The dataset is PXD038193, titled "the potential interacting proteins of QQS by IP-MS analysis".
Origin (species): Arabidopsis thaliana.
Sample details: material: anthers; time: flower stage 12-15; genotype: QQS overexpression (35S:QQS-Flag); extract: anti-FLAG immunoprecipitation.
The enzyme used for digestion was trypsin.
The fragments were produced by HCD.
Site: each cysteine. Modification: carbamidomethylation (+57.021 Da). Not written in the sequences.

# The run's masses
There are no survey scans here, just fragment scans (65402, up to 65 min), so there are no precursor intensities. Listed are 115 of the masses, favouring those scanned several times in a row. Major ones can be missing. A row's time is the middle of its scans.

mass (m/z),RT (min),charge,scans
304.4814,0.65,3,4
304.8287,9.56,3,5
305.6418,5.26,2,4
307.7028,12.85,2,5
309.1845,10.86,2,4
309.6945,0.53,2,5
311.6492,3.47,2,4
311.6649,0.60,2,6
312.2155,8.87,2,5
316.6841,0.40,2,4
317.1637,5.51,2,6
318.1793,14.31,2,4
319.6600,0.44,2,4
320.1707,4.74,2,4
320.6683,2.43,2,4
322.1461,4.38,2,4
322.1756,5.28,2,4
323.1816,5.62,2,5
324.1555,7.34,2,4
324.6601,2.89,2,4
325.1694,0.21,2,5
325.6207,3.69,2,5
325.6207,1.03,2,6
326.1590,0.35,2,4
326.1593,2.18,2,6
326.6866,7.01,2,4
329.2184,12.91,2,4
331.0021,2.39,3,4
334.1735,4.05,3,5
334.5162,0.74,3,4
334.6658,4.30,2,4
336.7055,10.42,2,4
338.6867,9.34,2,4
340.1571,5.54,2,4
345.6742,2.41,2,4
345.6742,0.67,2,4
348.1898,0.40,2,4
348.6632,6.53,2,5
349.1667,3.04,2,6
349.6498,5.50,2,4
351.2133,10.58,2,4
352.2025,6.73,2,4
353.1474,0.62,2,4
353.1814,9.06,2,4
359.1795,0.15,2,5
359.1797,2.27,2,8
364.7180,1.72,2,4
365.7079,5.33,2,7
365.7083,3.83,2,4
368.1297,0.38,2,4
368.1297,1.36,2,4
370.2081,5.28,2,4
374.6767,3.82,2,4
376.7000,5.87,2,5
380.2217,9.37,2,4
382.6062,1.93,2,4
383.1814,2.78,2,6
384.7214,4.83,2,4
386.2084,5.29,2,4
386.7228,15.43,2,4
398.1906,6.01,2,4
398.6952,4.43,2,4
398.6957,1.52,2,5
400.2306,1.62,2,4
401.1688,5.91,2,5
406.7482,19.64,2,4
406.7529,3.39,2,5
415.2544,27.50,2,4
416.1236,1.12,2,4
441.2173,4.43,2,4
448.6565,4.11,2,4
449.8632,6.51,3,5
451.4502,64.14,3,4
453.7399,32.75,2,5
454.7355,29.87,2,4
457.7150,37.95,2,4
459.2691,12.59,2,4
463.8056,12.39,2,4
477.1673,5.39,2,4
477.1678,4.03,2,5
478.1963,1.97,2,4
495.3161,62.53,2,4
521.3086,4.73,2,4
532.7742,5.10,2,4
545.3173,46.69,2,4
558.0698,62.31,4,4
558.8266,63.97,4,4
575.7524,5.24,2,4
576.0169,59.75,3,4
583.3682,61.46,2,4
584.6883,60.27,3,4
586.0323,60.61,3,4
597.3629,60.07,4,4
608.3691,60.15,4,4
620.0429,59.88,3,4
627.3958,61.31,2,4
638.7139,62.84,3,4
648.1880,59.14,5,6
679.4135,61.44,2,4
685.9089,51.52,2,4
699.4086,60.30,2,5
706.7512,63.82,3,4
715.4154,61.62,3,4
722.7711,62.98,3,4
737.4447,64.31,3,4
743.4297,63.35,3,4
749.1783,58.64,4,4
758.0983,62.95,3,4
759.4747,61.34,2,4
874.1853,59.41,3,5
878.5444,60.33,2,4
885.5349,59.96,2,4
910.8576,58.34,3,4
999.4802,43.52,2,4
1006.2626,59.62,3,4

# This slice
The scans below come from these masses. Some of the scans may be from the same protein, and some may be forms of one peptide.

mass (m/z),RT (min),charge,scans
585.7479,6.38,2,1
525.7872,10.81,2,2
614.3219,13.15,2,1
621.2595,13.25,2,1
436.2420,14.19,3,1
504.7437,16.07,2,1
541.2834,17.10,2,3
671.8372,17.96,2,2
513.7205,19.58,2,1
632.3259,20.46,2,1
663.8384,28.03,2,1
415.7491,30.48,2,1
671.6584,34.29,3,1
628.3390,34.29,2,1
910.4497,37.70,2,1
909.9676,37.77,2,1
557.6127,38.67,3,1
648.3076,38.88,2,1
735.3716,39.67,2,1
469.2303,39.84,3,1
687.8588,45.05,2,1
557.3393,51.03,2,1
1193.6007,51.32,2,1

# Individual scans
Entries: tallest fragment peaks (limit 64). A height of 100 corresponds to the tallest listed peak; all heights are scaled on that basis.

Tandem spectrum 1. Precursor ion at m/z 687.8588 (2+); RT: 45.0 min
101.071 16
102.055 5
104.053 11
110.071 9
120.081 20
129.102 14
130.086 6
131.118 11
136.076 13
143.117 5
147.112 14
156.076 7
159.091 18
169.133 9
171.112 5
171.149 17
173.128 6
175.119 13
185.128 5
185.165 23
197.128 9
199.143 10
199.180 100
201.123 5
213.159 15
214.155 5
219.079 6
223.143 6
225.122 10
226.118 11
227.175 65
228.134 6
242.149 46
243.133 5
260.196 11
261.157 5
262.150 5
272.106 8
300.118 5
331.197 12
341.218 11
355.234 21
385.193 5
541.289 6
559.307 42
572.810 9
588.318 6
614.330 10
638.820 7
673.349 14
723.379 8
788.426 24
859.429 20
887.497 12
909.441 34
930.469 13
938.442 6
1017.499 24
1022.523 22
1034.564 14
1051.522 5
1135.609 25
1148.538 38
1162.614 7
Best candidate: IIMSAWNPSDLK
Probability correct: 99%
Alternatives: nothing close
Protein: Bifunctional dihydrofolate reductase-thymidylate synthase 1 (THY-1, Q05762) (or a close relative)
Identified fragments: 104.053 immonium M, 129.102 y1-H2O, 130.086 y1-NH3, 147.112 y1, 159.091 immonium W, 199.180 a2, 227.175 b2, 260.196 y2, 300.118 int(PSD), 559.307 y5, 673.349 y6, 859.429 y7, 930.469 y8, 1017.499 y9, 1148.538 y10
Likely also present: LVQFVTGIDNIR (2+, m/z 687.89): 175.119 y1, 213.159 b2, 341.218 b3, 788.426 y7, 887.497 y8, 1034.564 y9, 1162.614 y10

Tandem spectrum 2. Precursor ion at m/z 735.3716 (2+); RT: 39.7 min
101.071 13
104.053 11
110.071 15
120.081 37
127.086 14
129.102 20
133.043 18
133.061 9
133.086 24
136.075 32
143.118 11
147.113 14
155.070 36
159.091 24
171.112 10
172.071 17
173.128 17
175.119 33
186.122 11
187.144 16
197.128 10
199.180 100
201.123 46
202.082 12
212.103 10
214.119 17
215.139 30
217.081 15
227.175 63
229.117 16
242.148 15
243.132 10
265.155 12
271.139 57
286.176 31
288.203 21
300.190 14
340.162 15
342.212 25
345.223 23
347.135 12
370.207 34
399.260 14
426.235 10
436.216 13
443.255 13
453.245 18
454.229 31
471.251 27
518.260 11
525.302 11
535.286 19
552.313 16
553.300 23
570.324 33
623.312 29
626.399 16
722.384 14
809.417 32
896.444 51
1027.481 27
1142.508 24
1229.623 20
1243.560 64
Best candidate: ILTDMSSVYDVAR
Probability correct: 99%
Alternatives: nothing close
Protein: Sec1 family domain-containing protein MIP3 (MIP3, F4IP69)
Identified fragments: 104.053 immonium M, 136.075 immonium Y, 175.119 y1, 199.180 a2, 227.175 b2, 345.223 y3, 443.255 b4, 623.312 y5, 722.384 y6, 809.417 y7, 896.444 y8, 1027.481 y9, 1142.508 y10, 1243.560 y11

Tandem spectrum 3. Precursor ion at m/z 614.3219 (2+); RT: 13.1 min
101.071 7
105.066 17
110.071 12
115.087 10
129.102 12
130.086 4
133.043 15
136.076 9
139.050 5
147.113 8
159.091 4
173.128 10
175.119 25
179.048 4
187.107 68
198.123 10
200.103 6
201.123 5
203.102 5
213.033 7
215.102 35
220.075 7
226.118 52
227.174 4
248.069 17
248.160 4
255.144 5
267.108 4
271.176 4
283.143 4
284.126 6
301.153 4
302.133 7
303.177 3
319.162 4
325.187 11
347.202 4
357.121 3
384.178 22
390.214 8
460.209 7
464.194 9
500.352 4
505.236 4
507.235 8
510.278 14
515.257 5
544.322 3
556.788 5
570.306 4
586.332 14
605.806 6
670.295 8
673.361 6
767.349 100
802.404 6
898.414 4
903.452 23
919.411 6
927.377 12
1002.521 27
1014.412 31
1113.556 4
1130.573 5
Best candidate: PQVTEEQIQR
Probability correct: 99%
Alternatives: nothing close
Protein: UDP-glucose 6-dehydrogenase 3 (UGD3, Q9LF33) (or a close relative)
Identified fragments: 101.071 immonium Q, 175.119 y1, 198.123 a2, 226.118 b2, 303.177 y2, 325.187 b3, 544.322 y4, 556.788 y9-H2O++, 605.806 precursor-NH3++, 673.361 y5, 802.404 y6, 903.452 y7, 1002.521 y8, 1113.556 y9-NH3, 1130.573 y9

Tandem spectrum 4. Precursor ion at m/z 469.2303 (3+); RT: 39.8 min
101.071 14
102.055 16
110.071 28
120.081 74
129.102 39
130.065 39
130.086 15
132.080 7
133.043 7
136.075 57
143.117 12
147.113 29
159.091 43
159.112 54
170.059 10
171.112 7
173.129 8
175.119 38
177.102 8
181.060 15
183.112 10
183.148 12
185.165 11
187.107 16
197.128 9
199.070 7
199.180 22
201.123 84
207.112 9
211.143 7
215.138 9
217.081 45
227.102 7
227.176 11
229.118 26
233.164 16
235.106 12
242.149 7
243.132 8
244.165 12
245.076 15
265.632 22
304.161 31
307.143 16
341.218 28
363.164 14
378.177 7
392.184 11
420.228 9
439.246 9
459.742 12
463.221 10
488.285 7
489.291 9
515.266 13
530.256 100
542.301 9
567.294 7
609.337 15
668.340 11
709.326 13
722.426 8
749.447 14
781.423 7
Best candidate: DIYAQWVPEER
Probability correct: 99%
Alternatives: nothing close
Protein: UDP-glucose 6-dehydrogenase 3 (UGD3, Q9LF33)
Identified fragments: 101.071 immonium Q, 102.055 immonium E, 136.075 immonium Y, 159.091 immonium W, 175.119 y1, 201.123 a2, 229.118 b2, 265.632 y4++, 304.161 y2, 363.164 int(YAQ), 392.184 b3, 463.221 b4, 530.256 y4

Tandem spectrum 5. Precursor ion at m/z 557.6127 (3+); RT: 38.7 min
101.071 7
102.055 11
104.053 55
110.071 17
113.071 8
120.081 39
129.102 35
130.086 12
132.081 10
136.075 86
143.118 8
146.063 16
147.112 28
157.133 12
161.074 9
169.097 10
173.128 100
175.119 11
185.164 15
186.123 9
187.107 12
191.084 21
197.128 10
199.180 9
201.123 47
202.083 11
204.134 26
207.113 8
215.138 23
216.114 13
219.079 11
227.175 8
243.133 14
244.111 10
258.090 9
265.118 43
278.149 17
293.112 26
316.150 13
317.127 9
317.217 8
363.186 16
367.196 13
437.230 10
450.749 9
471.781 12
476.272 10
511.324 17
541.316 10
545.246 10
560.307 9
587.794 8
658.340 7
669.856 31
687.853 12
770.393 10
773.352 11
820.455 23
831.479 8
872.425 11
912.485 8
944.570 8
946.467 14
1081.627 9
Best candidate: MSNPCHIELILSEK
Probability correct: 99%
Alternatives: nothing close
Protein: Large ribosomal subunit protein uL22z (RPL17A, Q93VI3) (or a close relative)
Identified fragments: 102.055 immonium E, 104.053 immonium M, 110.071 immonium H, 129.102 y1-H2O, 130.086 y1-NH3, 147.112 y1, 191.084 a2, 219.079 b2, 363.186 y3, 476.272 y4, 541.316 y9++, 669.856 y11++, 770.393 y13++, 831.479 y7, 944.570 y8, 1081.627 y9

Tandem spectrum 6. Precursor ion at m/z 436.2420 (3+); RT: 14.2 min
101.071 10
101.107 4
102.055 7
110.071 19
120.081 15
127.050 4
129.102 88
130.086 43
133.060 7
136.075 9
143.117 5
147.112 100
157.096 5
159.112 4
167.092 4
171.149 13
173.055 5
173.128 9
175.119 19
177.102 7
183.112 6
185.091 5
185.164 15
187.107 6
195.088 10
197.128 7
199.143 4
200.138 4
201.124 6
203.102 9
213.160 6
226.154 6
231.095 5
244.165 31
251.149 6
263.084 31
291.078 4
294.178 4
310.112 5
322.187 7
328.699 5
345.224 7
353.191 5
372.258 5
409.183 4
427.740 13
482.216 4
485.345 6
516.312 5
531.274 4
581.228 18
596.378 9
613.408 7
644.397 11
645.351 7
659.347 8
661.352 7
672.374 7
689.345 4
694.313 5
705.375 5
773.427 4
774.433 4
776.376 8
Best candidate: GHDVDGIQIKPK
Probability correct: 99%
Alternatives: nothing close
Protein: Pectate lyase (T26I12.20, Q9M3D5)
Identified fragments: 101.071 immonium Q, 101.107 immonium K, 110.071 immonium H, 129.102 y1-H2O, 130.086 y1-NH3, 147.112 y1, 167.092 a2, 195.088 b2, 226.154 y2-H2O, 244.165 y2, 310.112 b3, 372.258 y3, 409.183 b4, 485.345 y4, 581.228 b6, 596.378 y5-NH3, 613.408 y5, 694.313 b7

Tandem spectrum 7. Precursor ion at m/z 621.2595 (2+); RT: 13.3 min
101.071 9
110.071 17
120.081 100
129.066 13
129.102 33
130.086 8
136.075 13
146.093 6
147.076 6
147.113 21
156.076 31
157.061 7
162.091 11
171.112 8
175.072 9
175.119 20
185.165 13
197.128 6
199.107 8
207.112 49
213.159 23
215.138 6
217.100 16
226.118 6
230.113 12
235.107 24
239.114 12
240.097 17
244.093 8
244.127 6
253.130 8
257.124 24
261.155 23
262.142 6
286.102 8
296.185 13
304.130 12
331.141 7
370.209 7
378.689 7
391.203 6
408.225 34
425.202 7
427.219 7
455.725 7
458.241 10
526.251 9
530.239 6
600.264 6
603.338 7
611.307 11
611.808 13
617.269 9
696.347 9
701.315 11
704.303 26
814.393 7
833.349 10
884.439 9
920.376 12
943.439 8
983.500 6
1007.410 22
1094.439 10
Best candidate: FSSSESSCLTH
Probability correct: 99%
Alternatives: nothing close
Protein: Mitochondrial import inner membrane translocase subunit TIM8 (TIM8, Q9XGY4)
Identified fragments: 110.071 immonium H, 120.081 immonium F, 147.076 int(SS-CO), 156.076 y1, 157.061 int(SS-H2O), 175.072 int(SS), 197.128 int(LT-H2O), 207.112 a2, 215.138 int(LT), 217.100 b2-H2O, 235.107 b2, 239.114 y2-H2O, 257.124 y2, 304.130 b3-H2O, 370.209 y3, 530.239 y4, 617.269 y5, 704.303 y6, 833.349 y7, 920.376 y8, 1007.410 y9, 1094.439 y10

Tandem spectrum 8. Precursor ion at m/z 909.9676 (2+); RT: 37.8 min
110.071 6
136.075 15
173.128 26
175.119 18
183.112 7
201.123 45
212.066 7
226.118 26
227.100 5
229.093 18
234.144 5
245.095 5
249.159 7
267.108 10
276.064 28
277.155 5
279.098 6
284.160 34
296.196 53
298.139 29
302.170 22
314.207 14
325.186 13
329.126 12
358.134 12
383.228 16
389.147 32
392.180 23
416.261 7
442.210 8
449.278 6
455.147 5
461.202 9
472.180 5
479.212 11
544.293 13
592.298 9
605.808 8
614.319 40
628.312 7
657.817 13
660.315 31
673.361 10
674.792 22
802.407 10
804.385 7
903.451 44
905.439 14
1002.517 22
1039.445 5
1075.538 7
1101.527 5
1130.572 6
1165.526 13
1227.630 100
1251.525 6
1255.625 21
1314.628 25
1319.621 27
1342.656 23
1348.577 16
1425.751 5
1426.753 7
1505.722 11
Best candidate: LSIYDPQVTEEQIQR
Probability correct: 50%
Alternatives: ISIYDPQVTEEQIQR (50%)
Protein: UDP-glucose 6-dehydrogenase 3 (UGD3, Q9LF33) (or a close relative)
Identified fragments for the first candidate: 136.075 immonium Y, 173.128 a2, 175.119 y1, 183.112 b2-H2O, 201.123 b2, 226.118 int(PQ), 249.159 int(IY-CO), 277.155 int(IY), 279.098 int(YD), 296.196 b3-H2O, 314.207 b3, 325.186 int(PQV), 392.180 int(IYD), 416.261 y3, 479.212 int(SIYD), 592.298 b5, 605.808 y10-NH3++, 614.319 y10++, 673.361 y5, 802.407 y6, 903.451 y7, 1002.517 y8, 1130.572 y9, 1227.630 y10, 1342.656 y11, 1505.722 y12

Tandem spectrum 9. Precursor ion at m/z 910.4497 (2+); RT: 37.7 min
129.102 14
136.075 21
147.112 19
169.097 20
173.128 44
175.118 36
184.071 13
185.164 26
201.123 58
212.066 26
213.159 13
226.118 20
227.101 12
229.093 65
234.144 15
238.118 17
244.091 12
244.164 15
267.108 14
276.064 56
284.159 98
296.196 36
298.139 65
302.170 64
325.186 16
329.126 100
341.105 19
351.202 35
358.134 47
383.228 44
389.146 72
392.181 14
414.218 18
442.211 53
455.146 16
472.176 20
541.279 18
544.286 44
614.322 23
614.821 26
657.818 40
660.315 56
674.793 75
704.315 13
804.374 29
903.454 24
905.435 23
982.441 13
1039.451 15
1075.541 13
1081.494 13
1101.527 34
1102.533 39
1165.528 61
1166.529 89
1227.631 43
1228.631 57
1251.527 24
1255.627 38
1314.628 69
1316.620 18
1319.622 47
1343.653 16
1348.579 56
Best candidate: LSIYDPQ[+0.9840]VTEEQIQR
Probability correct: 25%
Alternatives: ISIYDPQ[+0.9840]VTEEQIQR (25%)
Protein: UDP-glucose 6-dehydrogenase 3 (UGD3, Q9LF33) (or a close relative), if the peptide is right
Identified fragments for the first candidate: 136.075 immonium Y, 173.128 a2, 175.118 y1, 201.123 b2, 296.196 b3-H2O, 614.821 y10++, 903.454 y7, 1228.631 y10, 1343.653 y11

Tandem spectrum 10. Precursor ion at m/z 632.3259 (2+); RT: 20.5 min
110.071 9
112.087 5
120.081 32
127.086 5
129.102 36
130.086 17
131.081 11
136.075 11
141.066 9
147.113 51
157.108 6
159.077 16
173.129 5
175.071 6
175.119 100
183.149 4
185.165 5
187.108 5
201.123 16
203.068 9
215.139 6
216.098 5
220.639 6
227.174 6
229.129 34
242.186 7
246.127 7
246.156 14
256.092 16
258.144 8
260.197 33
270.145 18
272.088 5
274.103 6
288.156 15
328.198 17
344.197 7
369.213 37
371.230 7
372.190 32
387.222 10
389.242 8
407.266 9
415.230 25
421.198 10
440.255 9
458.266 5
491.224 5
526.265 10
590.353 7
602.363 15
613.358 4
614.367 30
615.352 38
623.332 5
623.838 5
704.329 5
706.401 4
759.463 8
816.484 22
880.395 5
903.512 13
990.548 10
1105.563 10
Best candidate: ASDSSGGTLVEIK
Probability correct: 99%
Alternatives: nothing close
Protein: Phosphoglucan phosphatase LSF1, chloroplastic (LSF1, F4J117)
Identified fragments: 129.102 y1-H2O, 130.086 y1-NH3, 131.081 a2, 141.066 b2-H2O, 147.113 y1, 159.077 b2, 216.098 int(GGT), 242.186 y2-H2O, 256.092 b3-H2O, 260.197 y2, 274.103 b3, 371.230 y3-H2O, 389.242 y3, 759.463 y7, 816.484 y8, 903.512 y9, 990.548 y10, 1105.563 y11

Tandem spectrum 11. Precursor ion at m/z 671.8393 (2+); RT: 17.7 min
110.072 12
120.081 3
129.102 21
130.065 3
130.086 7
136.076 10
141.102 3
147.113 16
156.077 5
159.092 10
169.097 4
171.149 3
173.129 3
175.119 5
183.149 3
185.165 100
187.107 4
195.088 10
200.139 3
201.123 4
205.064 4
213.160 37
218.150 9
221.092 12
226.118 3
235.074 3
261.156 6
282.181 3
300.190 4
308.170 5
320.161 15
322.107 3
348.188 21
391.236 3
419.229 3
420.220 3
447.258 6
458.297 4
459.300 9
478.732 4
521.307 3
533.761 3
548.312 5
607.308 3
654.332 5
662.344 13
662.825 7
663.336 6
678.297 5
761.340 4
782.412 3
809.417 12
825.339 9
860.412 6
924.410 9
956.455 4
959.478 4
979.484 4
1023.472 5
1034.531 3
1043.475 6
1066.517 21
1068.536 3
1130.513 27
Best candidate: IVSSM[+15.9949]FNTVSNK
Probability correct: 99%
Alternatives: nothing close
Protein: UDP-glucose 6-dehydrogenase 3 (UGD3, Q9LF33) (or a close relative)
Identified fragments: 120.081 immonium F, 129.102 y1-H2O, 130.086 y1-NH3, 147.113 y1, 169.097 int(VS-H2O), 173.129 int(TV-CO), 185.165 a2, 187.107 int(VS), 201.123 int(TV), 213.160 b2, 235.074 int(SM[+15.9949]), 261.156 y2, 282.181 b3-H2O, 300.190 b3, 322.107 int(SSM[+15.9949]), 348.188 y3, 447.258 y4, 478.732 y8++, 548.312 y5, 662.344 y6, 662.825 precursor-H2O++, 663.336 precursor-NH3++, 809.417 y7, 956.455 y8, 979.484 y9-CH4SO, 1043.475 y9, 1066.517 y10-CH4SO, 1130.513 y10

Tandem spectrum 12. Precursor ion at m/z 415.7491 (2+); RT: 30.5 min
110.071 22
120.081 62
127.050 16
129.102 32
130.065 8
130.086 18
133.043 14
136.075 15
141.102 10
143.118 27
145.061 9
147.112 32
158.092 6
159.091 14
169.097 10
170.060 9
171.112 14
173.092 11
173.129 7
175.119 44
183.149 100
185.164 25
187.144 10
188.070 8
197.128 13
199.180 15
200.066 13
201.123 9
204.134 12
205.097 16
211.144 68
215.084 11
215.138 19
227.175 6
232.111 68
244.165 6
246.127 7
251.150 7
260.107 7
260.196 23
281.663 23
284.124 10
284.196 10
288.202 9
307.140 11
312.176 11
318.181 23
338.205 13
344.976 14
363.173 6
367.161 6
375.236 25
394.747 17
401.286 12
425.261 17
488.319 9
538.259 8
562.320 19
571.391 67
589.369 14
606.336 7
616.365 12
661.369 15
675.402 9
Best candidate: CVGLLLR
Probability correct: 90%
Alternatives: nothing close
Protein: Phosphoglucan phosphatase LSF1, chloroplastic (LSF1, F4J117)
Identified fragments: 133.043 a1, 158.092 y1-NH3, 175.119 y1, 232.111 a2, 260.107 b2, 288.202 y2, 401.286 y3, 571.391 y5

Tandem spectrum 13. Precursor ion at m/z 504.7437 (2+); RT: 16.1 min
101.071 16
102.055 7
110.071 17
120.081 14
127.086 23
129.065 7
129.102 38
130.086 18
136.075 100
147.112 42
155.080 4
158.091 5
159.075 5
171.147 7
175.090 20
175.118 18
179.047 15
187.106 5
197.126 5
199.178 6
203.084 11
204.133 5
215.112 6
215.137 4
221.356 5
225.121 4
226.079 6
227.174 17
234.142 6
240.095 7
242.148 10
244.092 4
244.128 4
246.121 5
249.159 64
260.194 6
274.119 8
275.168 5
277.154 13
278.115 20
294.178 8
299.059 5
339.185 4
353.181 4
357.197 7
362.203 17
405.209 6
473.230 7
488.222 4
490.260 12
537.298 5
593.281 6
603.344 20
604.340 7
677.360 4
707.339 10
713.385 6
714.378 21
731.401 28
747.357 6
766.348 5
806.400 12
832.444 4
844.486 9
Best candidate: AMVNEMVSK
Probability correct: 50%
Alternatives: AMEEKCLK (5%)
Protein: Mitochondrial import inner membrane translocase subunit TIM8 (TIM8, Q9XGY4), if the peptide is right
Identified fragments for the first candidate: 102.055 immonium E, 129.102 y1-H2O, 130.086 y1-NH3, 147.112 y1, 175.090 a2, 203.084 b2, 234.142 y2, 707.339 y6, 806.400 y7
Likely also present: YLQLQSGAK (2+, m/z 504.28): 275.168 y3, 277.154 b2, 362.203 y4, 405.209 b3, 490.260 y5, 603.344 y6, 731.401 y7, 844.486 y8

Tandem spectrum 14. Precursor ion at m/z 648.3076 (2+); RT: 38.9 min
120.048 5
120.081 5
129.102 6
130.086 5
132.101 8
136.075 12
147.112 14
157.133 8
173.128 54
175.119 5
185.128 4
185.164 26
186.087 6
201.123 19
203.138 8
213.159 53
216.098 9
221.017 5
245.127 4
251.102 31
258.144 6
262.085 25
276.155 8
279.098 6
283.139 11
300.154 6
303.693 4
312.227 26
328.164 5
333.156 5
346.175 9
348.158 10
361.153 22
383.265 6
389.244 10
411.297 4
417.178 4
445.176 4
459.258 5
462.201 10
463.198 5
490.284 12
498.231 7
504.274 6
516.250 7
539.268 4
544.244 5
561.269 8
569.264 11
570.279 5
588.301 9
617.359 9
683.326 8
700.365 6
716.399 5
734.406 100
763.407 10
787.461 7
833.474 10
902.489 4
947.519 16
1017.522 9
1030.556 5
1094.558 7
Best candidate: DYDDGLIDITR
Probability correct: 90%
Alternatives: nothing close
Protein: Pectate lyase (T26I12.20, Q9M3D5)
Identified fragments: 136.075 immonium Y, 175.119 y1, 251.102 a2, 279.098 b2, 389.244 y3, 504.274 y4, 617.359 y5, 787.461 y7, 902.489 y8, 1017.522 y9
Likely also present: SLM[+15.9949]NVPFTLEK (2+, m/z 647.84): 147.112 y1, 201.123 b2, 276.155 y2, 348.158 b3, 462.201 b4, 490.284 y4, 561.269 b5, 734.406 y6, 833.474 y7, 947.519 y8

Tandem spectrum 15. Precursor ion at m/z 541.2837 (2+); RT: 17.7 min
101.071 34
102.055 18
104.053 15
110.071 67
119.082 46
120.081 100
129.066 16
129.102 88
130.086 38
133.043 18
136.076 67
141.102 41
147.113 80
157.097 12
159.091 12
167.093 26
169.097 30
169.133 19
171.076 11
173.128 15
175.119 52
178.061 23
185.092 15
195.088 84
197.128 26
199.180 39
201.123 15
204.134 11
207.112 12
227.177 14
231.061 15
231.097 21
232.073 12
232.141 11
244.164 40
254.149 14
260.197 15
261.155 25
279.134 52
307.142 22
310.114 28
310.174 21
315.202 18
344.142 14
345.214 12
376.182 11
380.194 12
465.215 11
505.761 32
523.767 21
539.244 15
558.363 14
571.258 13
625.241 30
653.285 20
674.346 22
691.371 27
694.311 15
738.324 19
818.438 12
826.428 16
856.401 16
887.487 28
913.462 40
Relative to scan 6, the neutral mass is about 225.15 Da lighter. Shared peaks include that scan's b2, b3, b7 and y1. Shifted by that mass: scan 6's y4 to 260.197 (y2 here).
Best candidate: GHDVDGIQIK
Probability correct: 99%
Alternatives: nothing close
Protein: Pectate lyase (T26I12.20, Q9M3D5)
Identified fragments: 101.071 immonium Q, 110.071 immonium H, 129.102 y1-H2O, 130.086 y1-NH3, 147.113 y1, 167.093 a2, 195.088 b2, 260.197 y2, 310.114 b3, 558.363 y5, 694.311 b7, 887.487 y8

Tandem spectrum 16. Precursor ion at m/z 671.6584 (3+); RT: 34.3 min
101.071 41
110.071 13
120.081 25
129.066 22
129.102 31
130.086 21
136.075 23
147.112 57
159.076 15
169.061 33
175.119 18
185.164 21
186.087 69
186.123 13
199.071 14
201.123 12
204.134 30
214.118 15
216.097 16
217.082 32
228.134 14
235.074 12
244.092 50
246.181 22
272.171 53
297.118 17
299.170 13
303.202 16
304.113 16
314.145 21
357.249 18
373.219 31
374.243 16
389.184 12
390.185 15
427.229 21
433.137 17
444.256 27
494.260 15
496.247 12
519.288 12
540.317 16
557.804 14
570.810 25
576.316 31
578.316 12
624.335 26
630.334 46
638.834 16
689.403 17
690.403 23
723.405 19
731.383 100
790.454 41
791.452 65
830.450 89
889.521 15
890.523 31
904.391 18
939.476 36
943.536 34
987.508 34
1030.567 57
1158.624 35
Best candidate: SALCEATGANVSEVSYAVGK
Probability correct: 90%
Alternatives: nothing close
Protein: UDP-glucose 6-dehydrogenase 3 (UGD3, Q9LF33)
Identified fragments: 129.102 y1-H2O, 130.086 y1-NH3, 136.075 immonium Y, 147.112 y1, 159.076 b2, 186.123 y2-H2O, 204.134 y2, 303.202 y3, 374.243 y4, 624.335 y6, 723.405 y7, 939.476 y9

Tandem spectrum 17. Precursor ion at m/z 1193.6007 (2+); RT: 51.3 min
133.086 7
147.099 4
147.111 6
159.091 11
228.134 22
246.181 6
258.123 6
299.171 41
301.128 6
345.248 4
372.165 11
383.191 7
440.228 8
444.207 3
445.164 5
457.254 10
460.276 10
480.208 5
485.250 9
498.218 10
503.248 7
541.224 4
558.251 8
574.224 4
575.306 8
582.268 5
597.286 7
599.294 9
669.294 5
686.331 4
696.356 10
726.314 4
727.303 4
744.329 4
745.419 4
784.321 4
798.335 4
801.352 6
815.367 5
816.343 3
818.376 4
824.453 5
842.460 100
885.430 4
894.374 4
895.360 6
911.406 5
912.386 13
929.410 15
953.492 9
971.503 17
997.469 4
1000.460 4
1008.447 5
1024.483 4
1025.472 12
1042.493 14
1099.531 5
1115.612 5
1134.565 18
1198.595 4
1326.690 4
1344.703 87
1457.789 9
Best candidate: INAWNSDQLPIYEPGLDDVVK
Probability correct: 99%
Alternatives: nothing close
Protein: UDP-glucose 6-dehydrogenase 3 (UGD3, Q9LF33)
Identified fragments: 147.111 y1, 159.091 immonium W, 228.134 b2, 246.181 y2, 258.123 int(AW), 299.171 b3, 301.128 int(WN), 345.248 y3, 372.165 int(NAW), 383.191 int(PGLD), 444.207 int(SDQL), 445.164 int(NSDQ), 457.254 a4, 460.276 y4, 485.250 b4, 498.218 int(PGLDD), 503.248 int(PIYE), 575.306 y5, 582.268 b5-NH3, 597.286 int(PGLDDV), 599.294 b5, 669.294 b6-NH3, 686.331 b6, 784.321 b7-NH3, 801.352 b7, 824.453 y8-H2O, 842.460 y8, 911.406 b8-H2O, 912.386 b8-NH3, 929.410 b8, 953.492 y9-H2O, 971.503 y9, 1024.483 b9-H2O, 1025.472 b9-NH3, 1042.493 b9, 1134.565 y10, 1326.690 y12-H2O, 1344.703 y12, 1457.789 y13

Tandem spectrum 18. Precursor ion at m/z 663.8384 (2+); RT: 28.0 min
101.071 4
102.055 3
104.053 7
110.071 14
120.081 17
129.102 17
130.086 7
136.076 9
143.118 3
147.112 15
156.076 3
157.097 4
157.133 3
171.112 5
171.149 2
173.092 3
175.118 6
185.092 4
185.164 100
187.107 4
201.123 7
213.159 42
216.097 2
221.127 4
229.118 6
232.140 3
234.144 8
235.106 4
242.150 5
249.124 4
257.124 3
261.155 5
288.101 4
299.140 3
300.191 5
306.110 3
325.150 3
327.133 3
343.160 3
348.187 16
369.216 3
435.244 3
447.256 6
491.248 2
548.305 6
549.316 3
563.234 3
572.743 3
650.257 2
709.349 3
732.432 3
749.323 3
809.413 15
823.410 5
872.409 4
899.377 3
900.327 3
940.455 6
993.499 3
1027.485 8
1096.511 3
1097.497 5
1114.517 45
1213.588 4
Compared with scan 11, this peptide measures about 16.00 Da lighter. Shared peaks include that scan's b2, b3, y1, y2, y3, y4, y5 and y7. Shifted by that mass: that scan's y8 to 940.455, y9 to 1027.485, y10 to 1114.517.
Best candidate: IVSSMFNTVSNK
Probability correct: 99%
Alternatives: nothing close
Protein: UDP-glucose 6-dehydrogenase 3 (UGD3, Q9LF33) (or a close relative)
Identified fragments: 104.053 immonium M, 120.081 immonium F, 129.102 y1-H2O, 130.086 y1-NH3, 147.112 y1, 185.164 a2, 187.107 int(VS), 201.123 int(TV), 213.159 b2, 216.097 int(NT), 261.155 y2, 288.101 int(SSM-H2O), 300.191 b3, 306.110 int(SSM), 348.187 y3, 369.216 b4-H2O, 447.256 y4, 548.305 y5, 809.413 y7, 940.455 y8, 1027.485 y9, 1096.511 y10-H2O, 1097.497 y10-NH3, 1114.517 y10, 1213.588 y11

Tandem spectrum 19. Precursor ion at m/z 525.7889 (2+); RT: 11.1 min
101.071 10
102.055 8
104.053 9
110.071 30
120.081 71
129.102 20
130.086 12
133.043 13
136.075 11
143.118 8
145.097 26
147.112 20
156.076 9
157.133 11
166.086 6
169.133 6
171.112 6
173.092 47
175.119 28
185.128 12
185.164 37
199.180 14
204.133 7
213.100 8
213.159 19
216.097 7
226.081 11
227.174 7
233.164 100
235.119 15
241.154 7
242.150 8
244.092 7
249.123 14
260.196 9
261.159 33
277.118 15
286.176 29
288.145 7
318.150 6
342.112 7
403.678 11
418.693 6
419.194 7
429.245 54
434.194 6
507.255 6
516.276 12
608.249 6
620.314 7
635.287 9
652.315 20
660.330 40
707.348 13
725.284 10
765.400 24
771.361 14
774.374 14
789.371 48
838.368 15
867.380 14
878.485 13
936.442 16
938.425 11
Best candidate: TAIQYLWR
Probability correct: 30%
Alternatives: nothing close
Protein: Berberine bridge enzyme-like 27 (At5g44410, Q9FI25), if the peptide is right
Identified fragments: 101.071 immonium Q, 136.075 immonium Y, 145.097 a2, 173.092 b2, 175.119 y1, 286.176 b3, 620.314 y4-NH3, 765.400 y5, 878.485 y6

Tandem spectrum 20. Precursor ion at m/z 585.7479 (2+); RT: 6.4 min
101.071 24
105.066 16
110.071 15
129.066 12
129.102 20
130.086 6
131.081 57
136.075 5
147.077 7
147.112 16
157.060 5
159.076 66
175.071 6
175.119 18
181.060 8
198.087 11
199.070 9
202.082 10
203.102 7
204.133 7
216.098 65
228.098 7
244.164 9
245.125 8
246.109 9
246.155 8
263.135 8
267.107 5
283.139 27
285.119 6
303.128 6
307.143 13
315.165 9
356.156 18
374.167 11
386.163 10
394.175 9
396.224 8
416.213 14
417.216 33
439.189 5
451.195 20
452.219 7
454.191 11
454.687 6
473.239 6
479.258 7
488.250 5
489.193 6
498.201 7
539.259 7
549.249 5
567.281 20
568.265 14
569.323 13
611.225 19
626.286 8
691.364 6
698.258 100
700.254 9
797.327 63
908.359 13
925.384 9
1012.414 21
Best candidate: SASQVSCGSCK
Probability correct: 99%
Alternatives: nothing close
Protein: Histone deacetylase HDT1 (HDT1, Q9FVE6)
Identified fragments: 101.071 immonium Q, 129.102 y1-H2O, 130.086 y1-NH3, 131.081 a2, 147.112 y1, 159.076 b2, 198.087 int(SQ-H2O), 216.098 int(SQ), 228.098 b3-H2O, 246.109 b3, 307.143 y2, 315.165 int(SQV), 356.156 b4-H2O, 374.167 b4, 394.175 y3, 451.195 y4, 454.191 y8-H2O++, 454.687 y8-NH3++, 473.239 b5, 498.201 y9-NH3++, 611.225 y5, 698.258 y6, 797.327 y7, 908.359 y8-NH3, 925.384 y8, 1012.414 y9

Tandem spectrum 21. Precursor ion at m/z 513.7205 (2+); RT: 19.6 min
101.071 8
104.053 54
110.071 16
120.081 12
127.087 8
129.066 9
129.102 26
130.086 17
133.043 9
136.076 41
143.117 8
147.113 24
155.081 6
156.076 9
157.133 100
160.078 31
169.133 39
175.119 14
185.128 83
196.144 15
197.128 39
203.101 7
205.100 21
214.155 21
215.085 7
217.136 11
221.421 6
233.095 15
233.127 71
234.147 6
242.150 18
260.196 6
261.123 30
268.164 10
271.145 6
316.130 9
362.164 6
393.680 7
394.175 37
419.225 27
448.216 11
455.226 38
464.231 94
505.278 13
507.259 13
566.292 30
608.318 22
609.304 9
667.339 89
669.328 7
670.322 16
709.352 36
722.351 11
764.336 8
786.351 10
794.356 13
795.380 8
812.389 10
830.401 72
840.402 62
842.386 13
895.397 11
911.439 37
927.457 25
Best candidate: MTSVCWDK
Probability correct: 90%
Alternatives: nothing close
Protein: Mitochondrial import inner membrane translocase subunit TIM8 (TIM8, Q9XGY4)
Identified fragments: 104.053 immonium M, 129.102 y1-H2O, 130.086 y1-NH3, 133.043 immonium C(cam), 147.113 y1, 205.100 a2, 215.085 b2-H2O, 233.095 b2, 448.216 y3, 794.356 y6, 895.397 y7

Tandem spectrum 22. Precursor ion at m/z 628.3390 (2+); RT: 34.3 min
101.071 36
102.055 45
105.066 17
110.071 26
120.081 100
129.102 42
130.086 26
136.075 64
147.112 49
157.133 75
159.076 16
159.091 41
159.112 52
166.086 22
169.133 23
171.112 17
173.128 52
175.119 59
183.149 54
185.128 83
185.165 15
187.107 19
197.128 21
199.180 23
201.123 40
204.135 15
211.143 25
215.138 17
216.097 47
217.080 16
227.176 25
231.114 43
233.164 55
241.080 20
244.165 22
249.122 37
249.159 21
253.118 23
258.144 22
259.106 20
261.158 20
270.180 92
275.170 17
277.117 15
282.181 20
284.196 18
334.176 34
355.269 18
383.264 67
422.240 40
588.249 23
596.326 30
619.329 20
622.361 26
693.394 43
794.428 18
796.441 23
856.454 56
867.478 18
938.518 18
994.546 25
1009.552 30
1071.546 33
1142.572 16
Best candidate: IASQYASIFQK
Probability correct: 99%
Alternatives: nothing close
Protein: Zinc finger CCCH domain-containing protein 24 (At2g28450, Q8L7S3)
Identified fragments: 101.071 immonium Q, 120.081 immonium F, 129.102 y1-H2O, 130.086 y1-NH3, 136.075 immonium Y, 147.112 y1, 157.133 a2, 185.128 b2, 244.165 a3, 258.144 y2-NH3, 275.170 y2, 422.240 y3, 619.329 precursor-H2O++, 622.361 y5, 693.394 y6, 856.454 y7, 1071.546 y9, 1142.572 y10

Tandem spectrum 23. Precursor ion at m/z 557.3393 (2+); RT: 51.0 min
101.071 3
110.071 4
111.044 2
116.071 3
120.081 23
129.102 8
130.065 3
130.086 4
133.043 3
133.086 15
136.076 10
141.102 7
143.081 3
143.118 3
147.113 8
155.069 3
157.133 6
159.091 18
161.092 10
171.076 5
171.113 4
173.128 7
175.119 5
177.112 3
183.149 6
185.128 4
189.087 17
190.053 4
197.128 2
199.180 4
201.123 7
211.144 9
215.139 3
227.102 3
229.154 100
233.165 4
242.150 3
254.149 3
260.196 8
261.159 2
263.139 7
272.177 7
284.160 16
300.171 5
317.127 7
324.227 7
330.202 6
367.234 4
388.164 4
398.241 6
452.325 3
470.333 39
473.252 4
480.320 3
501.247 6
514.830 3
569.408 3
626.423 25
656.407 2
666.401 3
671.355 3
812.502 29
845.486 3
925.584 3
Best candidate: TSIWGVPLLK
Probability correct: 99%
Alternatives: nothing close
Protein: Patellin-5 (PATL5, Q9M0R2)
Identified fragments: 129.102 y1-H2O, 130.086 y1-NH3, 147.113 y1, 159.091 immonium W, 161.092 a2, 171.076 b2-H2O, 189.087 b2, 254.149 int(GVP), 260.196 y2, 284.160 b3-H2O, 324.227 int(PLL), 367.234 int(GVPL), 398.241 y7-NH3++, 452.325 y4-H2O, 470.333 y4, 626.423 y6, 812.502 y7, 925.584 y8

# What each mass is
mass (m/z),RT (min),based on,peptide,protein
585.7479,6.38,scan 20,SASQVSCGSCK,HDT1
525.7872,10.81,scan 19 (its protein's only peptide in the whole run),TAIQYLWR (only a guess),"At5g44410, if the peptide is right (rests on one peptide)"
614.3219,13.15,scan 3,PQVTEEQIQR,UGD3 (or a close relative)
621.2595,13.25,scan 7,FSSSESSCLTH,TIM8
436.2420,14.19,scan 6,GHDVDGIQIKPK,T26I12.20
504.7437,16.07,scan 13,AMVNEMVSK (uncertain),"TIM8, if the peptide is right"
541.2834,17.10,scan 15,GHDVDGIQIK,T26I12.20
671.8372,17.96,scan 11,IVSSM[+15.9949]FNTVSNK,UGD3 (or a close relative)
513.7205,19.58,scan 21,MTSVCWDK,TIM8
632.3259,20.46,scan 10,ASDSSGGTLVEIK,LSF1
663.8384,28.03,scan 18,IVSSMFNTVSNK,UGD3 (or a close relative)
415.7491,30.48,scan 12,CVGLLLR,LSF1
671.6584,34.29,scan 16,SALCEATGANVSEVSYAVGK,UGD3
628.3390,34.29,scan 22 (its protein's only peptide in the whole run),IASQYASIFQK,At2g28450 (rests on one peptide)
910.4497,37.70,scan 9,LSIYDPQ[+0.9840]VTEEQIQR (only a guess),"UGD3 (or a close relative), if the peptide is right"
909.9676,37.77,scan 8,LSIYDPQVTEEQIQR (I or L uncertain),UGD3 (or a close relative)
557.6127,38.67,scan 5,MSNPCHIELILSEK,RPL17A (or a close relative)
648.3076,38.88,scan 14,DYDDGLIDITR,T26I12.20
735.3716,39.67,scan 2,ILTDMSSVYDVAR,MIP3
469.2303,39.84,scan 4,DIYAQWVPEER,UGD3
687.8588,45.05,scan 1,IIMSAWNPSDLK,THY-1 (or a close relative)
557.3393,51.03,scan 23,TSIWGVPLLK,PATL5
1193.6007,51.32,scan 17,INAWNSDQLPIYEPGLDDVVK,UGD3

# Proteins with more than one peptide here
- Scans 3, 4, 8, 11, 16, 17 and 18: 6 peptides of UDP-glucose 6-dehydrogenase 3 (UGD3, Q9LF33). These scans cover residues 39-59, 193-203, 234-253, 314-325 and 360-374 of its 480 residues. 3 of the peptides could also come from a close relative. Scan 9 may belong here too.
- Scans 6, 14 and 15: 3 peptides of Pectate lyase (T26I12.20, Q9M3D5). These scans cover residues 127-138 and 151-161 of its 341 residues.
- Scans 7 and 21: 2 peptides of Mitochondrial import inner membrane translocase subunit TIM8 (TIM8, Q9XGY4). These scans cover residues 31-38 and 48-58 of its 77 residues. Scan 13 may belong here too.
- Scans 10 and 12: 2 peptides of Phosphoglucan phosphatase LSF1, chloroplastic (LSF1, F4J117). These scans cover residues 123-135 and 372-378 of its 591 residues.